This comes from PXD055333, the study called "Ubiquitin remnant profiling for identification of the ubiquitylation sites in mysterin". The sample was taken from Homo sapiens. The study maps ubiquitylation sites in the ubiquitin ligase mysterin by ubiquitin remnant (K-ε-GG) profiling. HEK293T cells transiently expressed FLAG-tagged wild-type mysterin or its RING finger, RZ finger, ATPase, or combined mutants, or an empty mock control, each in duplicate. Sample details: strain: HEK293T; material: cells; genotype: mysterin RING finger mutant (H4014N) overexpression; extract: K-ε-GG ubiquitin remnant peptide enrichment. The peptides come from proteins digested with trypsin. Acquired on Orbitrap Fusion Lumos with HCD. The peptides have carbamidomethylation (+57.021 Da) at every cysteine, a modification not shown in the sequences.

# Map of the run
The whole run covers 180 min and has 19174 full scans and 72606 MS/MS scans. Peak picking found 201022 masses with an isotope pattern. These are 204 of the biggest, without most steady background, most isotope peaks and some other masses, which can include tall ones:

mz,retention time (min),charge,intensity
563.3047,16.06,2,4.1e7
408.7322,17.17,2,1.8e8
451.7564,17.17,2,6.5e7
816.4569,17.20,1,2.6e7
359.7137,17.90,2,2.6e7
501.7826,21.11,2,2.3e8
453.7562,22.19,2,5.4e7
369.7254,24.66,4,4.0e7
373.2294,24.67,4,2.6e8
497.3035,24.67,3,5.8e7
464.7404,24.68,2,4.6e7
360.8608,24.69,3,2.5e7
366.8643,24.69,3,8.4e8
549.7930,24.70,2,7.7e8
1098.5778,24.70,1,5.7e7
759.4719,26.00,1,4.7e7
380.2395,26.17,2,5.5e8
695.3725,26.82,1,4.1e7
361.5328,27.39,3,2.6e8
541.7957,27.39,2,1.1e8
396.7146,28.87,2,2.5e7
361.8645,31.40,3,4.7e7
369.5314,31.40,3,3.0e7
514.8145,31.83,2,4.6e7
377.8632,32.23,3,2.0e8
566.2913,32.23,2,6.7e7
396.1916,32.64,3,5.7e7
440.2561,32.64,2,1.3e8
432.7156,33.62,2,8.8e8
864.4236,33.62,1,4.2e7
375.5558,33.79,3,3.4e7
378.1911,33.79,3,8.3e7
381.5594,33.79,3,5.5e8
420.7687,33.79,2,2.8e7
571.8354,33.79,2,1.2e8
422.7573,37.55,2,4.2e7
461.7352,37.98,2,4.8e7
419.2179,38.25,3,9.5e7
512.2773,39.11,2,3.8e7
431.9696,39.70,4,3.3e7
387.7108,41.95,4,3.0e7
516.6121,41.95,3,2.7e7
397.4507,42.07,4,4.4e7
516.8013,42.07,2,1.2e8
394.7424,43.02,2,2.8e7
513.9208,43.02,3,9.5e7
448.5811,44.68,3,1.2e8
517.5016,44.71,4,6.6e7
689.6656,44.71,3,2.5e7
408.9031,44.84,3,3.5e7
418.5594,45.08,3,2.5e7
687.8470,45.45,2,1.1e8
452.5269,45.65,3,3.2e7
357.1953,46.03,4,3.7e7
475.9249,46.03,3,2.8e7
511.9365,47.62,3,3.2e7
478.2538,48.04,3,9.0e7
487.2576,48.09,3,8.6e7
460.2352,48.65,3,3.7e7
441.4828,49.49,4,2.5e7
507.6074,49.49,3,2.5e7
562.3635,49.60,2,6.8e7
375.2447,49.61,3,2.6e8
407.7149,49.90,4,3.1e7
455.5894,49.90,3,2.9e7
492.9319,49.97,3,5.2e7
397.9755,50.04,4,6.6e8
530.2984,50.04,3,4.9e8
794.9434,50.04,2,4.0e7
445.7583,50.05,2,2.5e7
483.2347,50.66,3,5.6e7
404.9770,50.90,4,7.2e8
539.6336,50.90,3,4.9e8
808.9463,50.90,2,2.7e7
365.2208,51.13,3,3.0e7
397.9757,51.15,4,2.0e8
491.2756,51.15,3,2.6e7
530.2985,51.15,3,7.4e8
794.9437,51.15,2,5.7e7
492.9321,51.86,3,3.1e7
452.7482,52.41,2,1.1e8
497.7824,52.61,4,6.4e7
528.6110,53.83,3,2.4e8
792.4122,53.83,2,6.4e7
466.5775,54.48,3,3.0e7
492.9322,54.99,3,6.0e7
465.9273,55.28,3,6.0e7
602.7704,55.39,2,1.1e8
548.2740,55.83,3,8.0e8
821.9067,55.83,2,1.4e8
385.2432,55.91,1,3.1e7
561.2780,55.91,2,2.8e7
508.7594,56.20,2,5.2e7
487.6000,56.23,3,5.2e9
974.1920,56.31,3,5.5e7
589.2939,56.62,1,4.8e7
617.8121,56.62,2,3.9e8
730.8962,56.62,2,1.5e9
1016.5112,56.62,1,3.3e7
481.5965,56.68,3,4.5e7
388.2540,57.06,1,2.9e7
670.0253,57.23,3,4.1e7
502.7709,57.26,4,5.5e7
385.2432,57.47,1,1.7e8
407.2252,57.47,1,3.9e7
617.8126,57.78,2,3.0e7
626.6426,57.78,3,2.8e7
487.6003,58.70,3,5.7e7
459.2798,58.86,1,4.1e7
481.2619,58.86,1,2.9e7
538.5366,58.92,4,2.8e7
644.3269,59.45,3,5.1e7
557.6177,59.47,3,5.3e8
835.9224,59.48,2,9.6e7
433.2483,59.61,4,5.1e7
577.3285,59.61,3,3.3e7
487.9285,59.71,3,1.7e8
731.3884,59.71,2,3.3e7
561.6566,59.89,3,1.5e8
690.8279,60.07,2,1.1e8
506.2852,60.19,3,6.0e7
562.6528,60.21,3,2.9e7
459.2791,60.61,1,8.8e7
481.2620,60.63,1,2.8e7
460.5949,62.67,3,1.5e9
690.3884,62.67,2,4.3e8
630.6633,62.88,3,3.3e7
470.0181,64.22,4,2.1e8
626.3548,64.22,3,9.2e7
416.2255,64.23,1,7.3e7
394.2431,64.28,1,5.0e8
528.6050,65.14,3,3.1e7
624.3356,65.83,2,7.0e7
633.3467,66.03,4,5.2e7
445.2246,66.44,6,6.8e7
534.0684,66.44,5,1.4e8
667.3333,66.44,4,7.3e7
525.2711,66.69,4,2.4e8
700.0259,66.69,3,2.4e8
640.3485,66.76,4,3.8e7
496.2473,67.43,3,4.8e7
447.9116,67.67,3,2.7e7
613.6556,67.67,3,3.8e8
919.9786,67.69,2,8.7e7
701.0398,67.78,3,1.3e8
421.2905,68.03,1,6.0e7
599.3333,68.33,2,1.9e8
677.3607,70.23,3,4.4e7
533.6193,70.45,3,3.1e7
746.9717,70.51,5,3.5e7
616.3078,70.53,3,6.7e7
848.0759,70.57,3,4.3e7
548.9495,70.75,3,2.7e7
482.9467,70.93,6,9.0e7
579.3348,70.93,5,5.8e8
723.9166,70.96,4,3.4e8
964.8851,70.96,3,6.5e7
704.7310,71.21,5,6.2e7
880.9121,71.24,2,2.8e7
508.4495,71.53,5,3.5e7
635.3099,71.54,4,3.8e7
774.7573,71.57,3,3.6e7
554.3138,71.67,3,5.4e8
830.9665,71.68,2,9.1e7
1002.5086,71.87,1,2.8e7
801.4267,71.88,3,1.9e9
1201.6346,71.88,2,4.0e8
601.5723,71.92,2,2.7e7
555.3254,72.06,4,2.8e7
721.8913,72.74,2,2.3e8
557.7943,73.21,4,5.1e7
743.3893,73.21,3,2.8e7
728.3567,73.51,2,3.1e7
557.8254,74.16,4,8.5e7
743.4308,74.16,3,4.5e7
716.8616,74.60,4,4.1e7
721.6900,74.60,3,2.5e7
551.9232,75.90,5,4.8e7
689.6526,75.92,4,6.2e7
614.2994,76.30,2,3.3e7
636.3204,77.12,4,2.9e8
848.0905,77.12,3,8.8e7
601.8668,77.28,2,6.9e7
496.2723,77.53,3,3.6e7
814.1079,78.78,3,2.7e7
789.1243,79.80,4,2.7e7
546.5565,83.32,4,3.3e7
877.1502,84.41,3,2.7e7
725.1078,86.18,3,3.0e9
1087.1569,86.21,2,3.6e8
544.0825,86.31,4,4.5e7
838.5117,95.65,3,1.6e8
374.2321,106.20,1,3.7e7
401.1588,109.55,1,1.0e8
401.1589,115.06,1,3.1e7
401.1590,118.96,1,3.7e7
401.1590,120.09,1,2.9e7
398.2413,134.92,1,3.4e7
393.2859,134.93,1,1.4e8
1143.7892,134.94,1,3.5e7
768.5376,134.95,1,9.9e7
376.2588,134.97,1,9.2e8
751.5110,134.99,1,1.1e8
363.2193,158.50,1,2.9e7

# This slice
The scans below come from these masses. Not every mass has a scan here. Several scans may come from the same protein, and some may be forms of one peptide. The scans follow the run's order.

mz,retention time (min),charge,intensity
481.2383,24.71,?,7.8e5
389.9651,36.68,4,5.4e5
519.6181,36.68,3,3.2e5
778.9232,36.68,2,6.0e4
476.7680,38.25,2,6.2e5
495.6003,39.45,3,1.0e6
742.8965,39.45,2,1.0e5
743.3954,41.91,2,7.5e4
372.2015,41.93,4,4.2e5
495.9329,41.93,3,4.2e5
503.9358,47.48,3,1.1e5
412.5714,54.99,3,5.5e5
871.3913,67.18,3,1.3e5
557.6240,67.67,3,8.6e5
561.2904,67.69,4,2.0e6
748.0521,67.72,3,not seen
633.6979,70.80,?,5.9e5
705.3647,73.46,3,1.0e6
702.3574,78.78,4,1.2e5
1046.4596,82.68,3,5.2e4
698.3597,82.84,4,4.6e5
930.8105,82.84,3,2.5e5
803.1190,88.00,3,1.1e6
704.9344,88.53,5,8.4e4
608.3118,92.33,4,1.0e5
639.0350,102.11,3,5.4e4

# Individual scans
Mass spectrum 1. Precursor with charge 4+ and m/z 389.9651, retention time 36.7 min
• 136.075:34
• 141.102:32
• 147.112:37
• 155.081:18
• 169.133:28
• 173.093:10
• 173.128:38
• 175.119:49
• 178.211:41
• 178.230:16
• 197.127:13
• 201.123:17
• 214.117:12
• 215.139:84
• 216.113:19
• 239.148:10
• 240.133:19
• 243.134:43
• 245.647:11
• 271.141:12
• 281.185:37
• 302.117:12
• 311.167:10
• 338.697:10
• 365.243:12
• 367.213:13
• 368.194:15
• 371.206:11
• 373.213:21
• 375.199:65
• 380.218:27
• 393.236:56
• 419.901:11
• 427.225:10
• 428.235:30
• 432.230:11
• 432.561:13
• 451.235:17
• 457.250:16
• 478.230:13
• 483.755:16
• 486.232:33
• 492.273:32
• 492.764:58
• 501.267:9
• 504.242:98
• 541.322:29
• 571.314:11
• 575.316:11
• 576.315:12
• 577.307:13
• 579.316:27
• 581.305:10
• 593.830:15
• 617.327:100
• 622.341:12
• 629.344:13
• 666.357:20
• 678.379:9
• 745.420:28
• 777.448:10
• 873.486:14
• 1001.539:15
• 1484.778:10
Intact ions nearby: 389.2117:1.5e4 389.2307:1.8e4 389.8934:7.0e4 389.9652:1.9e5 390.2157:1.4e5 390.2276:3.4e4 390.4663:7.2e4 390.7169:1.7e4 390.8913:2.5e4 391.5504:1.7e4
Interpreted peaks: y1 +R = 175.119, y3 +AE = 375.199, y4 +E = 504.242, y5 +L = 617.327, y6 +K = 745.420, y6^2 = 373.213, y7 +Q = 873.486, y8 +Q = 1001.539, y9^2 +K[+114.0429] = 622.341, b2 +LE = 243.134, y4-H2O = 486.232, y7-H2O^2 = 428.235, y8-NH3^2 = 492.764, b5-H2O = 666.357, a2 = 215.139, K[+114.0429]Q internal = 371.206
Possible sequences: {"LEAK[+114.0429]QQKLEAER": 0.99}
From: Small integral membrane protein 11 (SMIM11, P58511)

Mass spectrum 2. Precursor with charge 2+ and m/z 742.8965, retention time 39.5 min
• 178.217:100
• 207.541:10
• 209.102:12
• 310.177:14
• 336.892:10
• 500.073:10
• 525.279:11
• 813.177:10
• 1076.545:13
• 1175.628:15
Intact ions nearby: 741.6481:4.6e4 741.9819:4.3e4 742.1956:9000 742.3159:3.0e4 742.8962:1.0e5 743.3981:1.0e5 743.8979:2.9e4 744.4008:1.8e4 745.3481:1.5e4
Interpreted peaks: y2 +YK = 310.177, b2 +HA = 209.102, b9 = 1076.545, b10 +V = 1175.628
Possible sequences: {"HAEK[+114.0429]APTNIVYK": 0.90}
From: Replication protein A 32 kDa subunit (RPA2, P15927)

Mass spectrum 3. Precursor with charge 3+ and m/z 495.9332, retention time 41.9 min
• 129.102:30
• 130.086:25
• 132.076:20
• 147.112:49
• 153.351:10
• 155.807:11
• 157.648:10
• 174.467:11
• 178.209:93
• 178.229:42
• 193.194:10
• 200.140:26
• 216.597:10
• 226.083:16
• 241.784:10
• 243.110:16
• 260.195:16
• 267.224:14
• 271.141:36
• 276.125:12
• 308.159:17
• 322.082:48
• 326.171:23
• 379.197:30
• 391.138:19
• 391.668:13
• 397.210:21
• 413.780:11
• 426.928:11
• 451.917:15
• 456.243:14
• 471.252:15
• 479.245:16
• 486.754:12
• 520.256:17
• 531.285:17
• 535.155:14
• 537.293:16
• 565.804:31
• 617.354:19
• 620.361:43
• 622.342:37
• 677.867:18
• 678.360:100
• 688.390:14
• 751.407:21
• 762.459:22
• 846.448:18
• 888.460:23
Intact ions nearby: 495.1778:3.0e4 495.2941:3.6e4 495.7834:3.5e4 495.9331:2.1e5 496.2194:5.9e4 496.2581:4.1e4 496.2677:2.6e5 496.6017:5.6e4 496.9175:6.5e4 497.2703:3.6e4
Interpreted peaks: y1 +K = 147.112, y2 +I = 260.195, y6 = 620.361, y7 +M = 751.407, y8 +H = 888.460, y9^2 +K[+114.0429] = 565.804, y10^2 +L = 622.342, b2 +NQ = 243.110, y1-H2O = 129.102, y1-NH3 = 130.086, y11-NH3^2 = 677.867, b2-NH3 = 226.083
Possible sequences: {"NQLK[+114.0429]HMSVSSIK": 0.99}
From: Replication protein A 32 kDa subunit (RPA2, P15927)

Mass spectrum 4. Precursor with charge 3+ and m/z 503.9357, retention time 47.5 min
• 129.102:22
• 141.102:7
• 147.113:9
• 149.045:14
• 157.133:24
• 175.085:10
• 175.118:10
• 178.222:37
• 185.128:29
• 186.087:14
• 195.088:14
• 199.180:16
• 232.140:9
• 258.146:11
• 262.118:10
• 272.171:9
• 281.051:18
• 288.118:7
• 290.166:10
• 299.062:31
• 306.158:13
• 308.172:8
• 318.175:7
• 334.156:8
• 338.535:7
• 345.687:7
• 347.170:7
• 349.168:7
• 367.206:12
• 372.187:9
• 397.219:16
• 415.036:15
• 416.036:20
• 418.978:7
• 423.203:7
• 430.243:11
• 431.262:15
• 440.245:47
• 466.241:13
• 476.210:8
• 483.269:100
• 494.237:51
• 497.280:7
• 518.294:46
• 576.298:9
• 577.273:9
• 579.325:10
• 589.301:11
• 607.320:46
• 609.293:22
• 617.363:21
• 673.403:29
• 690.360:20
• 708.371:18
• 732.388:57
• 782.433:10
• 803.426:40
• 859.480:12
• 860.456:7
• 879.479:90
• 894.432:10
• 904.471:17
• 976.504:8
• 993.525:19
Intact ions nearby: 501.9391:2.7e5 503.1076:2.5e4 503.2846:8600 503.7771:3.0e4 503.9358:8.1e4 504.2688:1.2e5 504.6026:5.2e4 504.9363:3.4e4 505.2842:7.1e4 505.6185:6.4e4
Interpreted peaks: y1 +R = 175.118, y2 +P = 272.171, y4 +PN = 483.269, y6 +GK[+114.0429] = 782.433, y7 +P = 879.479, y7^2 = 440.245, y8 +N = 993.525, b2 +LA = 185.128, y4-NH3 = 466.241, y5-NH3 = 708.371, y8-NH3 = 976.504, a2 = 157.133, PGK[+114.0429] internal = 397.219
Possible sequences: {"LAANFNPGK[+114.0429]PNPR": 0.99}
From: Transport and Golgi organization protein 6 homolog (TANGO6, Q9C0B7)

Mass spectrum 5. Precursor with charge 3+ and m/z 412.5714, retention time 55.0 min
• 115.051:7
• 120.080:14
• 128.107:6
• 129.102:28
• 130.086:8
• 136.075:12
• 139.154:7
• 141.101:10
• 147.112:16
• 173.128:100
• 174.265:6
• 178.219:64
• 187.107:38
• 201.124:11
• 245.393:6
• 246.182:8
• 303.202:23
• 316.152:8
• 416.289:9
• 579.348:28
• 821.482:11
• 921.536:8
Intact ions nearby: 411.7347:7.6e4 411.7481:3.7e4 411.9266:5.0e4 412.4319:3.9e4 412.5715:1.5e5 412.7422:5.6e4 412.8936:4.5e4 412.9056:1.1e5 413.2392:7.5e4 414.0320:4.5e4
Interpreted peaks: y1 +K = 147.112, y2 +V = 246.182, y3 +G = 303.202, y4 +I = 416.289, y5 +Y = 579.348, y6 +K[+114.0429] = 821.482, b2 +SI = 201.124, b3 +D = 316.152, y1-H2O = 129.102, y1-NH3 = 130.086, a2 = 173.128, Y immonium = 136.075
Possible sequences: {"SIDVK[+114.0429]YIGVK": 0.99}
From: Transmembrane protein 106B (TMEM106B, Q9NUM4)

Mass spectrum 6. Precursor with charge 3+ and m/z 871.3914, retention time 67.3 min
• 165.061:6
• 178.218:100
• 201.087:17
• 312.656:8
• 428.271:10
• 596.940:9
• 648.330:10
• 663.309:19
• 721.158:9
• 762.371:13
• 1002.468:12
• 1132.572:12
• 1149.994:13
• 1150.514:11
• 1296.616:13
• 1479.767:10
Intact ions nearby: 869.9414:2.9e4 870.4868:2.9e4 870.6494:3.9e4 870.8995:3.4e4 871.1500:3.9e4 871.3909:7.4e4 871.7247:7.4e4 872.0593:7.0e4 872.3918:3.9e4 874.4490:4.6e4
Interpreted peaks: y6 = 663.309, y7 +V = 762.371, y9 +QK[+114.0429] = 1132.572, y10^2 +Y = 648.330, y12 +AL = 1479.767, y19^2 = 1149.994, b2 +EA = 201.087
Possible sequences: {"EAISDEDEDEALYQK[+114.0429]VSSEQGR": 0.90}
From: Transport and Golgi organization protein 6 homolog (TANGO6, Q9C0B7)

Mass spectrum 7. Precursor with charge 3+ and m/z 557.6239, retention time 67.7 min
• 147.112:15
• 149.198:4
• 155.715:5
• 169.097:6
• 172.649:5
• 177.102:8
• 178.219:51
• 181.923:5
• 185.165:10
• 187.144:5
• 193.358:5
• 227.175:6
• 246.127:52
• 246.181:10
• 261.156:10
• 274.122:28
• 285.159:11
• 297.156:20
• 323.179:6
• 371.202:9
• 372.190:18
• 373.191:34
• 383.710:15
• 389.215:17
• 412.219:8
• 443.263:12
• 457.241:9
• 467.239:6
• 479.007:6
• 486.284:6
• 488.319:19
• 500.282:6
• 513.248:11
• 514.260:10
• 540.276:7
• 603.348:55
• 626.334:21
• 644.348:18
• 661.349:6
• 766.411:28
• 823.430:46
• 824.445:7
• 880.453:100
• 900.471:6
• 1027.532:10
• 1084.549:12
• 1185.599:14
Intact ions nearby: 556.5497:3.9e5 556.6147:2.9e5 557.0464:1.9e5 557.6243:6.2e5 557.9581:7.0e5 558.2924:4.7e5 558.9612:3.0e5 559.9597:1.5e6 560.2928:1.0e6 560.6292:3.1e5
Interpreted peaks: y1 +K = 147.112, y2 +V = 246.181, y3 +K[+114.0429] = 488.319, y4 +D = 603.348, y5 +Y = 766.411, y5^2 = 383.710, y6 +G = 823.430, y6^2 = 412.219, y7 +G = 880.453, y8 +F = 1027.532, y8^2 = 514.260, y9 +G = 1084.549, y10 +T = 1185.599, b2 +CL = 274.122, b3 +V = 373.191, b4 +L = 486.284, b6 +TG = 644.348, b6-H2O = 626.334, a2 = 246.127, DK[+114.0429]V internal = 457.241
Possible sequences: {"CLVLTGFGGYDK[+114.0429]VK": 0.98}
From: Synaptic vesicle membrane protein VAT-1 homolog (VAT1, Q99536)

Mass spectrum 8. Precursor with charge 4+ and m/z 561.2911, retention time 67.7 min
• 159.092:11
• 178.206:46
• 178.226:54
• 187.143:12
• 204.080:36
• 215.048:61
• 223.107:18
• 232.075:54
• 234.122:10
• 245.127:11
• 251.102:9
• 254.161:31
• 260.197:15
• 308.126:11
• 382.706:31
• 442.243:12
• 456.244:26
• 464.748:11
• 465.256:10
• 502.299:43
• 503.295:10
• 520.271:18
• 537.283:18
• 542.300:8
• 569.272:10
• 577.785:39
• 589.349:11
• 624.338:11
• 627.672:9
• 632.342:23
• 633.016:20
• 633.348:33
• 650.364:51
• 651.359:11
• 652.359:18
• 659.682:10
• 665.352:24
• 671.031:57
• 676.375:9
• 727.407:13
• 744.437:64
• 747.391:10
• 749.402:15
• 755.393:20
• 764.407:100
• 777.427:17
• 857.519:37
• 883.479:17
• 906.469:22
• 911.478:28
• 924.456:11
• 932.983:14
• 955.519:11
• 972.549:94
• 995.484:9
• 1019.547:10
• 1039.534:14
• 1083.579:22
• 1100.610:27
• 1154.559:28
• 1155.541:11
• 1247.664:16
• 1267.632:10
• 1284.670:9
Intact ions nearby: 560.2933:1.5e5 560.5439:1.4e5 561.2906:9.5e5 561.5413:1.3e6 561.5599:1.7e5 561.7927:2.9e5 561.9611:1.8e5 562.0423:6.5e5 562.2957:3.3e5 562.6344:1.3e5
Interpreted peaks: y2 +LK = 260.197, y4 +NQ = 502.299, y5 +K[+114.0429] = 744.437, y6 +L = 857.519, y7 +D = 972.549, y8 +Q = 1100.610, y9 +F = 1247.664, y9^2 = 624.338, y16^3 = 671.031, b2 +AC = 232.075, b9 = 995.484, y5-NH3 = 727.407, y7-NH3 = 955.519, y8-NH3 = 1083.579, y8-NH3^2 = 542.300, a2 = 204.080, PRPEGL internal = 650.364
Possible sequences: {"ACPRPEGLNFQDLK[+114.0429]NQLK": 0.90}
From: Replication protein A 32 kDa subunit (RPA2, P15927)

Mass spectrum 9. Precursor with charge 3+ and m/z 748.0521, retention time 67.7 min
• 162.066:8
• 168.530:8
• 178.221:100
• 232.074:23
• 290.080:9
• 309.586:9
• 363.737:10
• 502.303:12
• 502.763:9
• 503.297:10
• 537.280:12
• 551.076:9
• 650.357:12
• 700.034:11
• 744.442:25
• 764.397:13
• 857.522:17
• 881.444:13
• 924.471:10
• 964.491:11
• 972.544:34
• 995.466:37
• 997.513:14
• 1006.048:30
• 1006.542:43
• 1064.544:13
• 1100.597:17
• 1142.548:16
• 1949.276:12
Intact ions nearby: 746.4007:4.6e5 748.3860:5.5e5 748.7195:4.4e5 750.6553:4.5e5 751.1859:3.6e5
The same neutral mass as scan 8, in a different charge state and at about the same time. Shared peaks include that scan's b2, b9, y4, y5, y6, y7 and y8.
Interpreted peaks: y4 = 502.303, y5 +K[+114.0429] = 744.442, y6 +L = 857.522, y7 +D = 972.544, y8 +Q = 1100.597, y16^2 = 1006.048, b2 +AC = 232.074, b8 = 881.444, b9 +N = 995.466, b10 +F = 1142.548, y16-NH3^2 = 997.513, PRPEG internal = 537.280, y16^2 iso1 = 1006.542
Possible sequences: {"ACPRPEGLNFQDLK[+114.0429]NQLK": 0.90}
From: Replication protein A 32 kDa subunit (RPA2, P15927)

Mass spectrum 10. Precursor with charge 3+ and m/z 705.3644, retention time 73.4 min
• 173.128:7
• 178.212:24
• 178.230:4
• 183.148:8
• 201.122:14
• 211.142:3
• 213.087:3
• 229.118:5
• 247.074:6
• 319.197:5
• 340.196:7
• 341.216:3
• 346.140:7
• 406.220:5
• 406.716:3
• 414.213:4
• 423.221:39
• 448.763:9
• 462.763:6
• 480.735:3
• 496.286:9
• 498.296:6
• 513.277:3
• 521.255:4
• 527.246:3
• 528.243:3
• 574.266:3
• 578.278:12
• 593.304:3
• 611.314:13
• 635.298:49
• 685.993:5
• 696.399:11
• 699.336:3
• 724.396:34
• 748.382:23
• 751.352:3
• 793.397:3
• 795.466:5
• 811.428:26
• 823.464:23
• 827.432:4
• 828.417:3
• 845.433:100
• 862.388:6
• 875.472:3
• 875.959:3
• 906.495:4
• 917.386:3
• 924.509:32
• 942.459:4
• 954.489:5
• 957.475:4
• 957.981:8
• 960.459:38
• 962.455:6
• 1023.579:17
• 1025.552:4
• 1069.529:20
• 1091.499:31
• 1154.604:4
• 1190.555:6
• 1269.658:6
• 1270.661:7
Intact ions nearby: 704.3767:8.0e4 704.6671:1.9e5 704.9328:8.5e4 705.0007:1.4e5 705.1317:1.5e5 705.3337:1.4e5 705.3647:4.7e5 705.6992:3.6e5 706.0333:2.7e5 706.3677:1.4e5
Interpreted peaks: y3 +TAK = 319.197, y5 +SD = 521.255, y6 +G = 578.278, y7 +G = 635.298, y8 +L = 748.382, y9 +P = 845.433, y9^2 = 423.221, y10 +D = 960.459, y10^2 = 480.735, y11 +M = 1091.499, y12 +V = 1190.555, y18^2 = 957.475, b2 +IS = 201.122, b6 = 696.399, b7 +D = 811.428, b7^2 = 406.220, b8 +I = 924.509, b8^2 = 462.763, b9 +V = 1023.579, b11 +MD = 1269.658, y9-H2O = 827.432, y9-NH3 = 828.417, y9-H2O^2 = 414.213, y10-H2O = 942.459, b6-NH3^2 = 340.196, b8-H2O = 906.495, a2 = 173.128, PL-CO internal = 183.148, PL internal = 211.142, DP internal = 213.087, DI internal = 229.118, MD internal = 247.074, VMD internal = 346.140, PK[+114.0429]GV internal = 496.286, PLGGSD internal = 527.246, PK[+114.0429]GVD internal = 611.314, PK[+114.0429]GVDI internal = 724.396, y18^2 iso1 = 957.981, b11 iso1 = 1270.661
Possible sequences: {"ISPK[+114.0429]GVDIVMDPLGGSDTAK": 0.99}
From: Synaptic vesicle membrane protein VAT-1 homolog (VAT1, Q99536)

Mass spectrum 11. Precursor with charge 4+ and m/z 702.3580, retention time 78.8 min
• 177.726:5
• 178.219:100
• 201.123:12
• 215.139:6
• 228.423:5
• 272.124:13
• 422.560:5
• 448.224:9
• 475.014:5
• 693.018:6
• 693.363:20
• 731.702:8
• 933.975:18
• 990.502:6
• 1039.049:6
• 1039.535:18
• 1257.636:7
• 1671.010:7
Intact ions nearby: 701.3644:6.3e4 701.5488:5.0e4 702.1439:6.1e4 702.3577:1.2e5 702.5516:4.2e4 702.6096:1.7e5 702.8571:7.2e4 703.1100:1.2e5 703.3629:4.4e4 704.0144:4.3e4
Interpreted peaks: y4 = 448.224, y17^2 = 933.975, y18^2 +L = 990.502, y19^2 +P = 1039.049, y19^3 = 693.018, b3 +GVD = 272.124
Possible sequences: {"GVDIVMDPLGGSDTAK[+114.0429]GYNLLKPM[+15.9949]GK": 0.35, "GVDIVMDPLGGSDTAKGYNLLK[+114.0429]PM[+15.9949]GK": 0.25, "another sequence or form": 0.40}
Localization is not certain.
From: Synaptic vesicle membrane protein VAT-1 homolog (VAT1, Q99536), if the peptide is right

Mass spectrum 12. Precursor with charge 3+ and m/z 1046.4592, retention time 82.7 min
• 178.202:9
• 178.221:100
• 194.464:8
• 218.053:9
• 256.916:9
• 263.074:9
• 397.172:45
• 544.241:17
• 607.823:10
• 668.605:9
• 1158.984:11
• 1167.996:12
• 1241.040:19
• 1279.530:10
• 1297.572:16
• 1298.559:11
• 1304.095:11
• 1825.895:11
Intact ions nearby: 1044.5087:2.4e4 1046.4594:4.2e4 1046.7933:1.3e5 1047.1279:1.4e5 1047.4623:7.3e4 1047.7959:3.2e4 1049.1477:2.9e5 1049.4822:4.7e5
Interpreted peaks: y21^2 = 1241.040, y22^2 +L = 1297.572, b4 = 397.172, b5 +F = 544.241
Possible sequences: {"[-17.0265]-QAVDFLSNEGHIYSTVDDDHFK[+114.0429]STDAE": 0.60, "another sequence or form": 0.40}
From: Replication protein A 32 kDa subunit (RPA2, P15927), if the peptide is right

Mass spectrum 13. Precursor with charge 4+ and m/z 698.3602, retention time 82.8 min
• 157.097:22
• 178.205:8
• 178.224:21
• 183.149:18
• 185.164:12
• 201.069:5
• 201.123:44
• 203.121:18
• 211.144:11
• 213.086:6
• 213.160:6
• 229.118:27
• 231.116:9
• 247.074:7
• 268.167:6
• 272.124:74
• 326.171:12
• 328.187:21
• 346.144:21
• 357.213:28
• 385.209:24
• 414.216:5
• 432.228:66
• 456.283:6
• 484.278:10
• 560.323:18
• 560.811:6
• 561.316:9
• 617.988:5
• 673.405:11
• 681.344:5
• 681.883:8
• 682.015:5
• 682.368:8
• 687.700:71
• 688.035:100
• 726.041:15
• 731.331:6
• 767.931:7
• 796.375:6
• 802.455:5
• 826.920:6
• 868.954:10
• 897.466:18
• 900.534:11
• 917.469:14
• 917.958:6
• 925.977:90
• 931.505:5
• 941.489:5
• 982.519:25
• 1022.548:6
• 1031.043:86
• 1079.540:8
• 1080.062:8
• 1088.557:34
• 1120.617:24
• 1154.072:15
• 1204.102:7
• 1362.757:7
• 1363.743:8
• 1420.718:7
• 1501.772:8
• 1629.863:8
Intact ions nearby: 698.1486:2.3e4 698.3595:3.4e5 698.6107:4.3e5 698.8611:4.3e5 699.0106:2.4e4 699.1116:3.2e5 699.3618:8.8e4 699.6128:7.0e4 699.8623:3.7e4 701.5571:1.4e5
Interpreted peaks: y4 = 432.228, y5 +K = 560.323, y6 +L = 673.405, y8 +NL = 900.534, y10 +GY = 1120.617, y10^2 = 560.811, y11 +K[+114.0429] = 1362.757, y11^2 = 681.883, y13^2 +TA = 767.931, y15^2 +SD = 868.954, y16^2 +G = 897.466, y17^2 +G = 925.977, y18^2 +L = 982.519, y19^2 +P = 1031.043, y19^3 = 687.700, y20^2 +D = 1088.557, y20^3 = 726.041, y21^2 +M = 1154.072, b2 +GV = 157.097, b3 +D = 272.124, b4 +I = 385.209, b5 +V = 484.278, y4-H2O = 414.216, y17-NH3^2 = 917.469, a4 = 357.213, a5 = 456.283, PL-CO internal = 183.149, IV-CO internal = 185.164, DI-CO internal = 201.123, VM-CO internal = 203.121, PL internal = 211.144, DP internal = 213.086, IV internal = 213.160, DI internal = 229.118, VM internal = 231.116, MD internal = 247.074, PLG internal = 268.167, DPL internal = 326.171, VDI internal = 328.187, VMD internal = 346.144, y19^3 iso1 = 688.035
Possible sequences: {"GVDIVMDPLGGSDTAK[+114.0429]GYNLLKPMGK": 0.99}
From: Synaptic vesicle membrane protein VAT-1 homolog (VAT1, Q99536)

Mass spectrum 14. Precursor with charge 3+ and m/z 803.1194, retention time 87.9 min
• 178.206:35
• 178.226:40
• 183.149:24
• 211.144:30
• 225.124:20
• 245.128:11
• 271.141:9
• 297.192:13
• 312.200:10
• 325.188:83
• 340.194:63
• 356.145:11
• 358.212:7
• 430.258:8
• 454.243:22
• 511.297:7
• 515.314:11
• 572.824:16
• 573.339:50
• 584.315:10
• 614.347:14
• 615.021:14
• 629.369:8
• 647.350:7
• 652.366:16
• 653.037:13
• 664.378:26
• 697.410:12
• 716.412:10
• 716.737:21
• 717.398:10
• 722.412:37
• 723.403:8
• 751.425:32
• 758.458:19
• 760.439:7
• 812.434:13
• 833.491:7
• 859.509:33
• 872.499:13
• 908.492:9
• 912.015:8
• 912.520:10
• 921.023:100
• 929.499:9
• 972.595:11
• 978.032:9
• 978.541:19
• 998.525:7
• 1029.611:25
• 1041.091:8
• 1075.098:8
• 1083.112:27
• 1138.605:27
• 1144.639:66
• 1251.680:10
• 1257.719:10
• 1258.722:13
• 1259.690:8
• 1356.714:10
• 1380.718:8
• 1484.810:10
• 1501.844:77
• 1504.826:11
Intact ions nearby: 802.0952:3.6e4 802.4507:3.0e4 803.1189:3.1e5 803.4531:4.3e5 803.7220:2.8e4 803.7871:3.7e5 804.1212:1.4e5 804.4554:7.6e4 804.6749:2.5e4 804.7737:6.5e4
Interpreted peaks: y11^2 = 664.378, y16^2 = 912.520, y19^3 +LPL = 716.412, b14 = 1501.844, b14^2 = 751.425, b7-H2O = 760.439, b14-NH3 = 1484.810, b18-NH3^2 = 978.541
Possible sequences: {"M[+15.9949]LLPLPPQSSKPVPKKSQSSK[+114.0429]": 0.60, "another sequence or form": 0.40}
From: G2/mitotic-specific cyclin-B3 (CCNB3, Q8WWL7), if the peptide is right

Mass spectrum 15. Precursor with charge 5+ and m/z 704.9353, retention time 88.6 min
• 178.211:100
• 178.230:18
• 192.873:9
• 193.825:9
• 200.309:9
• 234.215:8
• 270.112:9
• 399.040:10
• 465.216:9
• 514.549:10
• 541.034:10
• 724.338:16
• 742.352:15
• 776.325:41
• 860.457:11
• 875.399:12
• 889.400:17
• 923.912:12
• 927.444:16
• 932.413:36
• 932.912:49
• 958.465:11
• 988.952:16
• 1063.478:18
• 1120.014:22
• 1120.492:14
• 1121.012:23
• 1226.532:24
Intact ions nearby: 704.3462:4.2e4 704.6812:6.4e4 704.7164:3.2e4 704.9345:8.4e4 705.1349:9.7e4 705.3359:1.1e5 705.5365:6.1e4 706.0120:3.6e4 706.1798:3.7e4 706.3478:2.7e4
Interpreted peaks: y6 = 776.325, y7 +V = 875.399, y9 +ST = 1063.478, y10 +Y = 1226.532, y16^2 = 932.413, y17^2 +L = 988.952, y19^2 +DF = 1120.014, b7 = 742.352, y16-NH3^2 = 923.912, b7-H2O = 724.338, y16^2 iso1 = 932.912
Possible sequences: {"HMSVSSIK[+114.0429]QAVDFLSNEGHIYSTVDDDHFK": 0.90}
From: Replication protein A 32 kDa subunit (RPA2, P15927)

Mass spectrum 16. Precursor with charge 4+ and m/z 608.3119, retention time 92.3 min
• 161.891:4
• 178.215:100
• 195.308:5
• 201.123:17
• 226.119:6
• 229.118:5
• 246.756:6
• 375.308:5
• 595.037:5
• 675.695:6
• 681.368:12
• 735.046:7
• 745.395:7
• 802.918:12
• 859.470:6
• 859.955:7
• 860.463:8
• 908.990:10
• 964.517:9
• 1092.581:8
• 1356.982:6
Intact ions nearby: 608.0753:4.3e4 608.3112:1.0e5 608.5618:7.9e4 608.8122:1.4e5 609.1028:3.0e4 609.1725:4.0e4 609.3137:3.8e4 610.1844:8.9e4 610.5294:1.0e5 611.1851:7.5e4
Interpreted peaks: y8 = 1092.581, y11^2 +LFH = 745.395, y12^2 +D = 802.918, y13^2 +L = 859.470, y14^2 +V = 908.990, y16^3 +PQ = 681.368, b2 +DI = 229.118, y15-NH3^2 = 964.517, a2 = 201.123
Possible sequences: {"DICPQVLDLFHFQDK[+114.0429]LTAR": 0.90}
From: Transport and Golgi organization protein 6 homolog (TANGO6, Q9C0B7)

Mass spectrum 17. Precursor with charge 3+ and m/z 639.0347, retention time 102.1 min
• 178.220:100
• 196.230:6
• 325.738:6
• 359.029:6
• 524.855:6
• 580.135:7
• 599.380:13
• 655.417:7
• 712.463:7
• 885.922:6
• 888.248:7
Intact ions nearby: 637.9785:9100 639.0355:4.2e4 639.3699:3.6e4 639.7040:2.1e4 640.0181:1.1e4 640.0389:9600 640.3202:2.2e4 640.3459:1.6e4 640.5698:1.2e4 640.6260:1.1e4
Interpreted peaks: y5 = 599.380, y6 +L = 712.463
Possible sequences: {"SSDFAVLK[+114.0429]QLLPLLEK": 0.60, "another sequence or form": 0.40}
From: Transport and Golgi organization protein 6 homolog (TANGO6, Q9C0B7), if the peptide is right

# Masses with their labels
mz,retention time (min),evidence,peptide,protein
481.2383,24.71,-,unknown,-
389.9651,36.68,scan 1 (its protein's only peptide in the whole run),LEAK[+114.0429]QQKLEAER,SMIM11 (rests on one peptide)
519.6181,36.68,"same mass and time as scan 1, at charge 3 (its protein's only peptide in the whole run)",LEAK[+114.0429]QQKLEAER,SMIM11 (rests on one peptide)
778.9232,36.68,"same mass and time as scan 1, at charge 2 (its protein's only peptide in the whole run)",LEAK[+114.0429]QQKLEAER,SMIM11 (rests on one peptide)
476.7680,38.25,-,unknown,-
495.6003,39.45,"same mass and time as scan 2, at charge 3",HAEK[+114.0429]APTNIVYK,RPA2
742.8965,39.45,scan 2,HAEK[+114.0429]APTNIVYK,RPA2
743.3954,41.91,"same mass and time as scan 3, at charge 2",NQLK[+114.0429]HMSVSSIK,RPA2
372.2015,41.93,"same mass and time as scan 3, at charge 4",NQLK[+114.0429]HMSVSSIK,RPA2
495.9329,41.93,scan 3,NQLK[+114.0429]HMSVSSIK,RPA2
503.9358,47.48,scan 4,LAANFNPGK[+114.0429]PNPR,TANGO6
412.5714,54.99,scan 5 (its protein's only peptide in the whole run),SIDVK[+114.0429]YIGVK,TMEM106B (rests on one peptide)
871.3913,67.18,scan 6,EAISDEDEDEALYQK[+114.0429]VSSEQGR,TANGO6
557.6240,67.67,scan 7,CLVLTGFGGYDK[+114.0429]VK,VAT1
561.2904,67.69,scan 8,ACPRPEGLNFQDLK[+114.0429]NQLK,RPA2
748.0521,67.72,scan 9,ACPRPEGLNFQDLK[+114.0429]NQLK,RPA2
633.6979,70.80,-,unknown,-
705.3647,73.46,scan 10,ISPK[+114.0429]GVDIVMDPLGGSDTAK,VAT1
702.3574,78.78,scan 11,GVDIVMDPLGGSDTAK[+114.0429]GYNLLKPM[+15.9949]GK (only a guess),"VAT1, if the peptide is right"
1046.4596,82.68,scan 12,[-17.0265]-QAVDFLSNEGHIYSTVDDDHFK[+114.0429]STDAE (uncertain),"RPA2, if the peptide is right"
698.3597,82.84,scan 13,GVDIVMDPLGGSDTAK[+114.0429]GYNLLKPMGK,VAT1
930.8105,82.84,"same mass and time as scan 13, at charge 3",GVDIVMDPLGGSDTAK[+114.0429]GYNLLKPMGK,VAT1
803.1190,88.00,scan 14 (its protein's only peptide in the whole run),M[+15.9949]LLPLPPQSSKPVPKKSQSSK[+114.0429] (uncertain),"CCNB3, if the peptide is right (rests on one peptide)"
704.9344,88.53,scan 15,HMSVSSIK[+114.0429]QAVDFLSNEGHIYSTVDDDHFK,RPA2
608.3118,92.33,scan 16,DICPQVLDLFHFQDK[+114.0429]LTAR,TANGO6
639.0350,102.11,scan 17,SSDFAVLK[+114.0429]QLLPLLEK (uncertain),"TANGO6, if the peptide is right"

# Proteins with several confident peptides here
- Scans 2, 3, 8, 9 and 15: 4 peptides of Replication protein A 32 kDa subunit (RPA2, P15927). These scans cover residues 82-93 and 218-265 of its 270 residues. Scan 12 may belong here too.
- Scans 4, 6 and 16: 3 peptides of Transport and Golgi organization protein 6 homolog (TANGO6, Q9C0B7). These scans cover residues 112-124, 373-391 and 553-574 of its 1094 residues. Scan 17 may belong here too.
- Scans 7, 10 and 13: 3 peptides of Synaptic vesicle membrane protein VAT-1 homolog (VAT1, Q99536). These scans cover residues 50-63 and 252-281 of its 393 residues. Scan 11 may belong here too.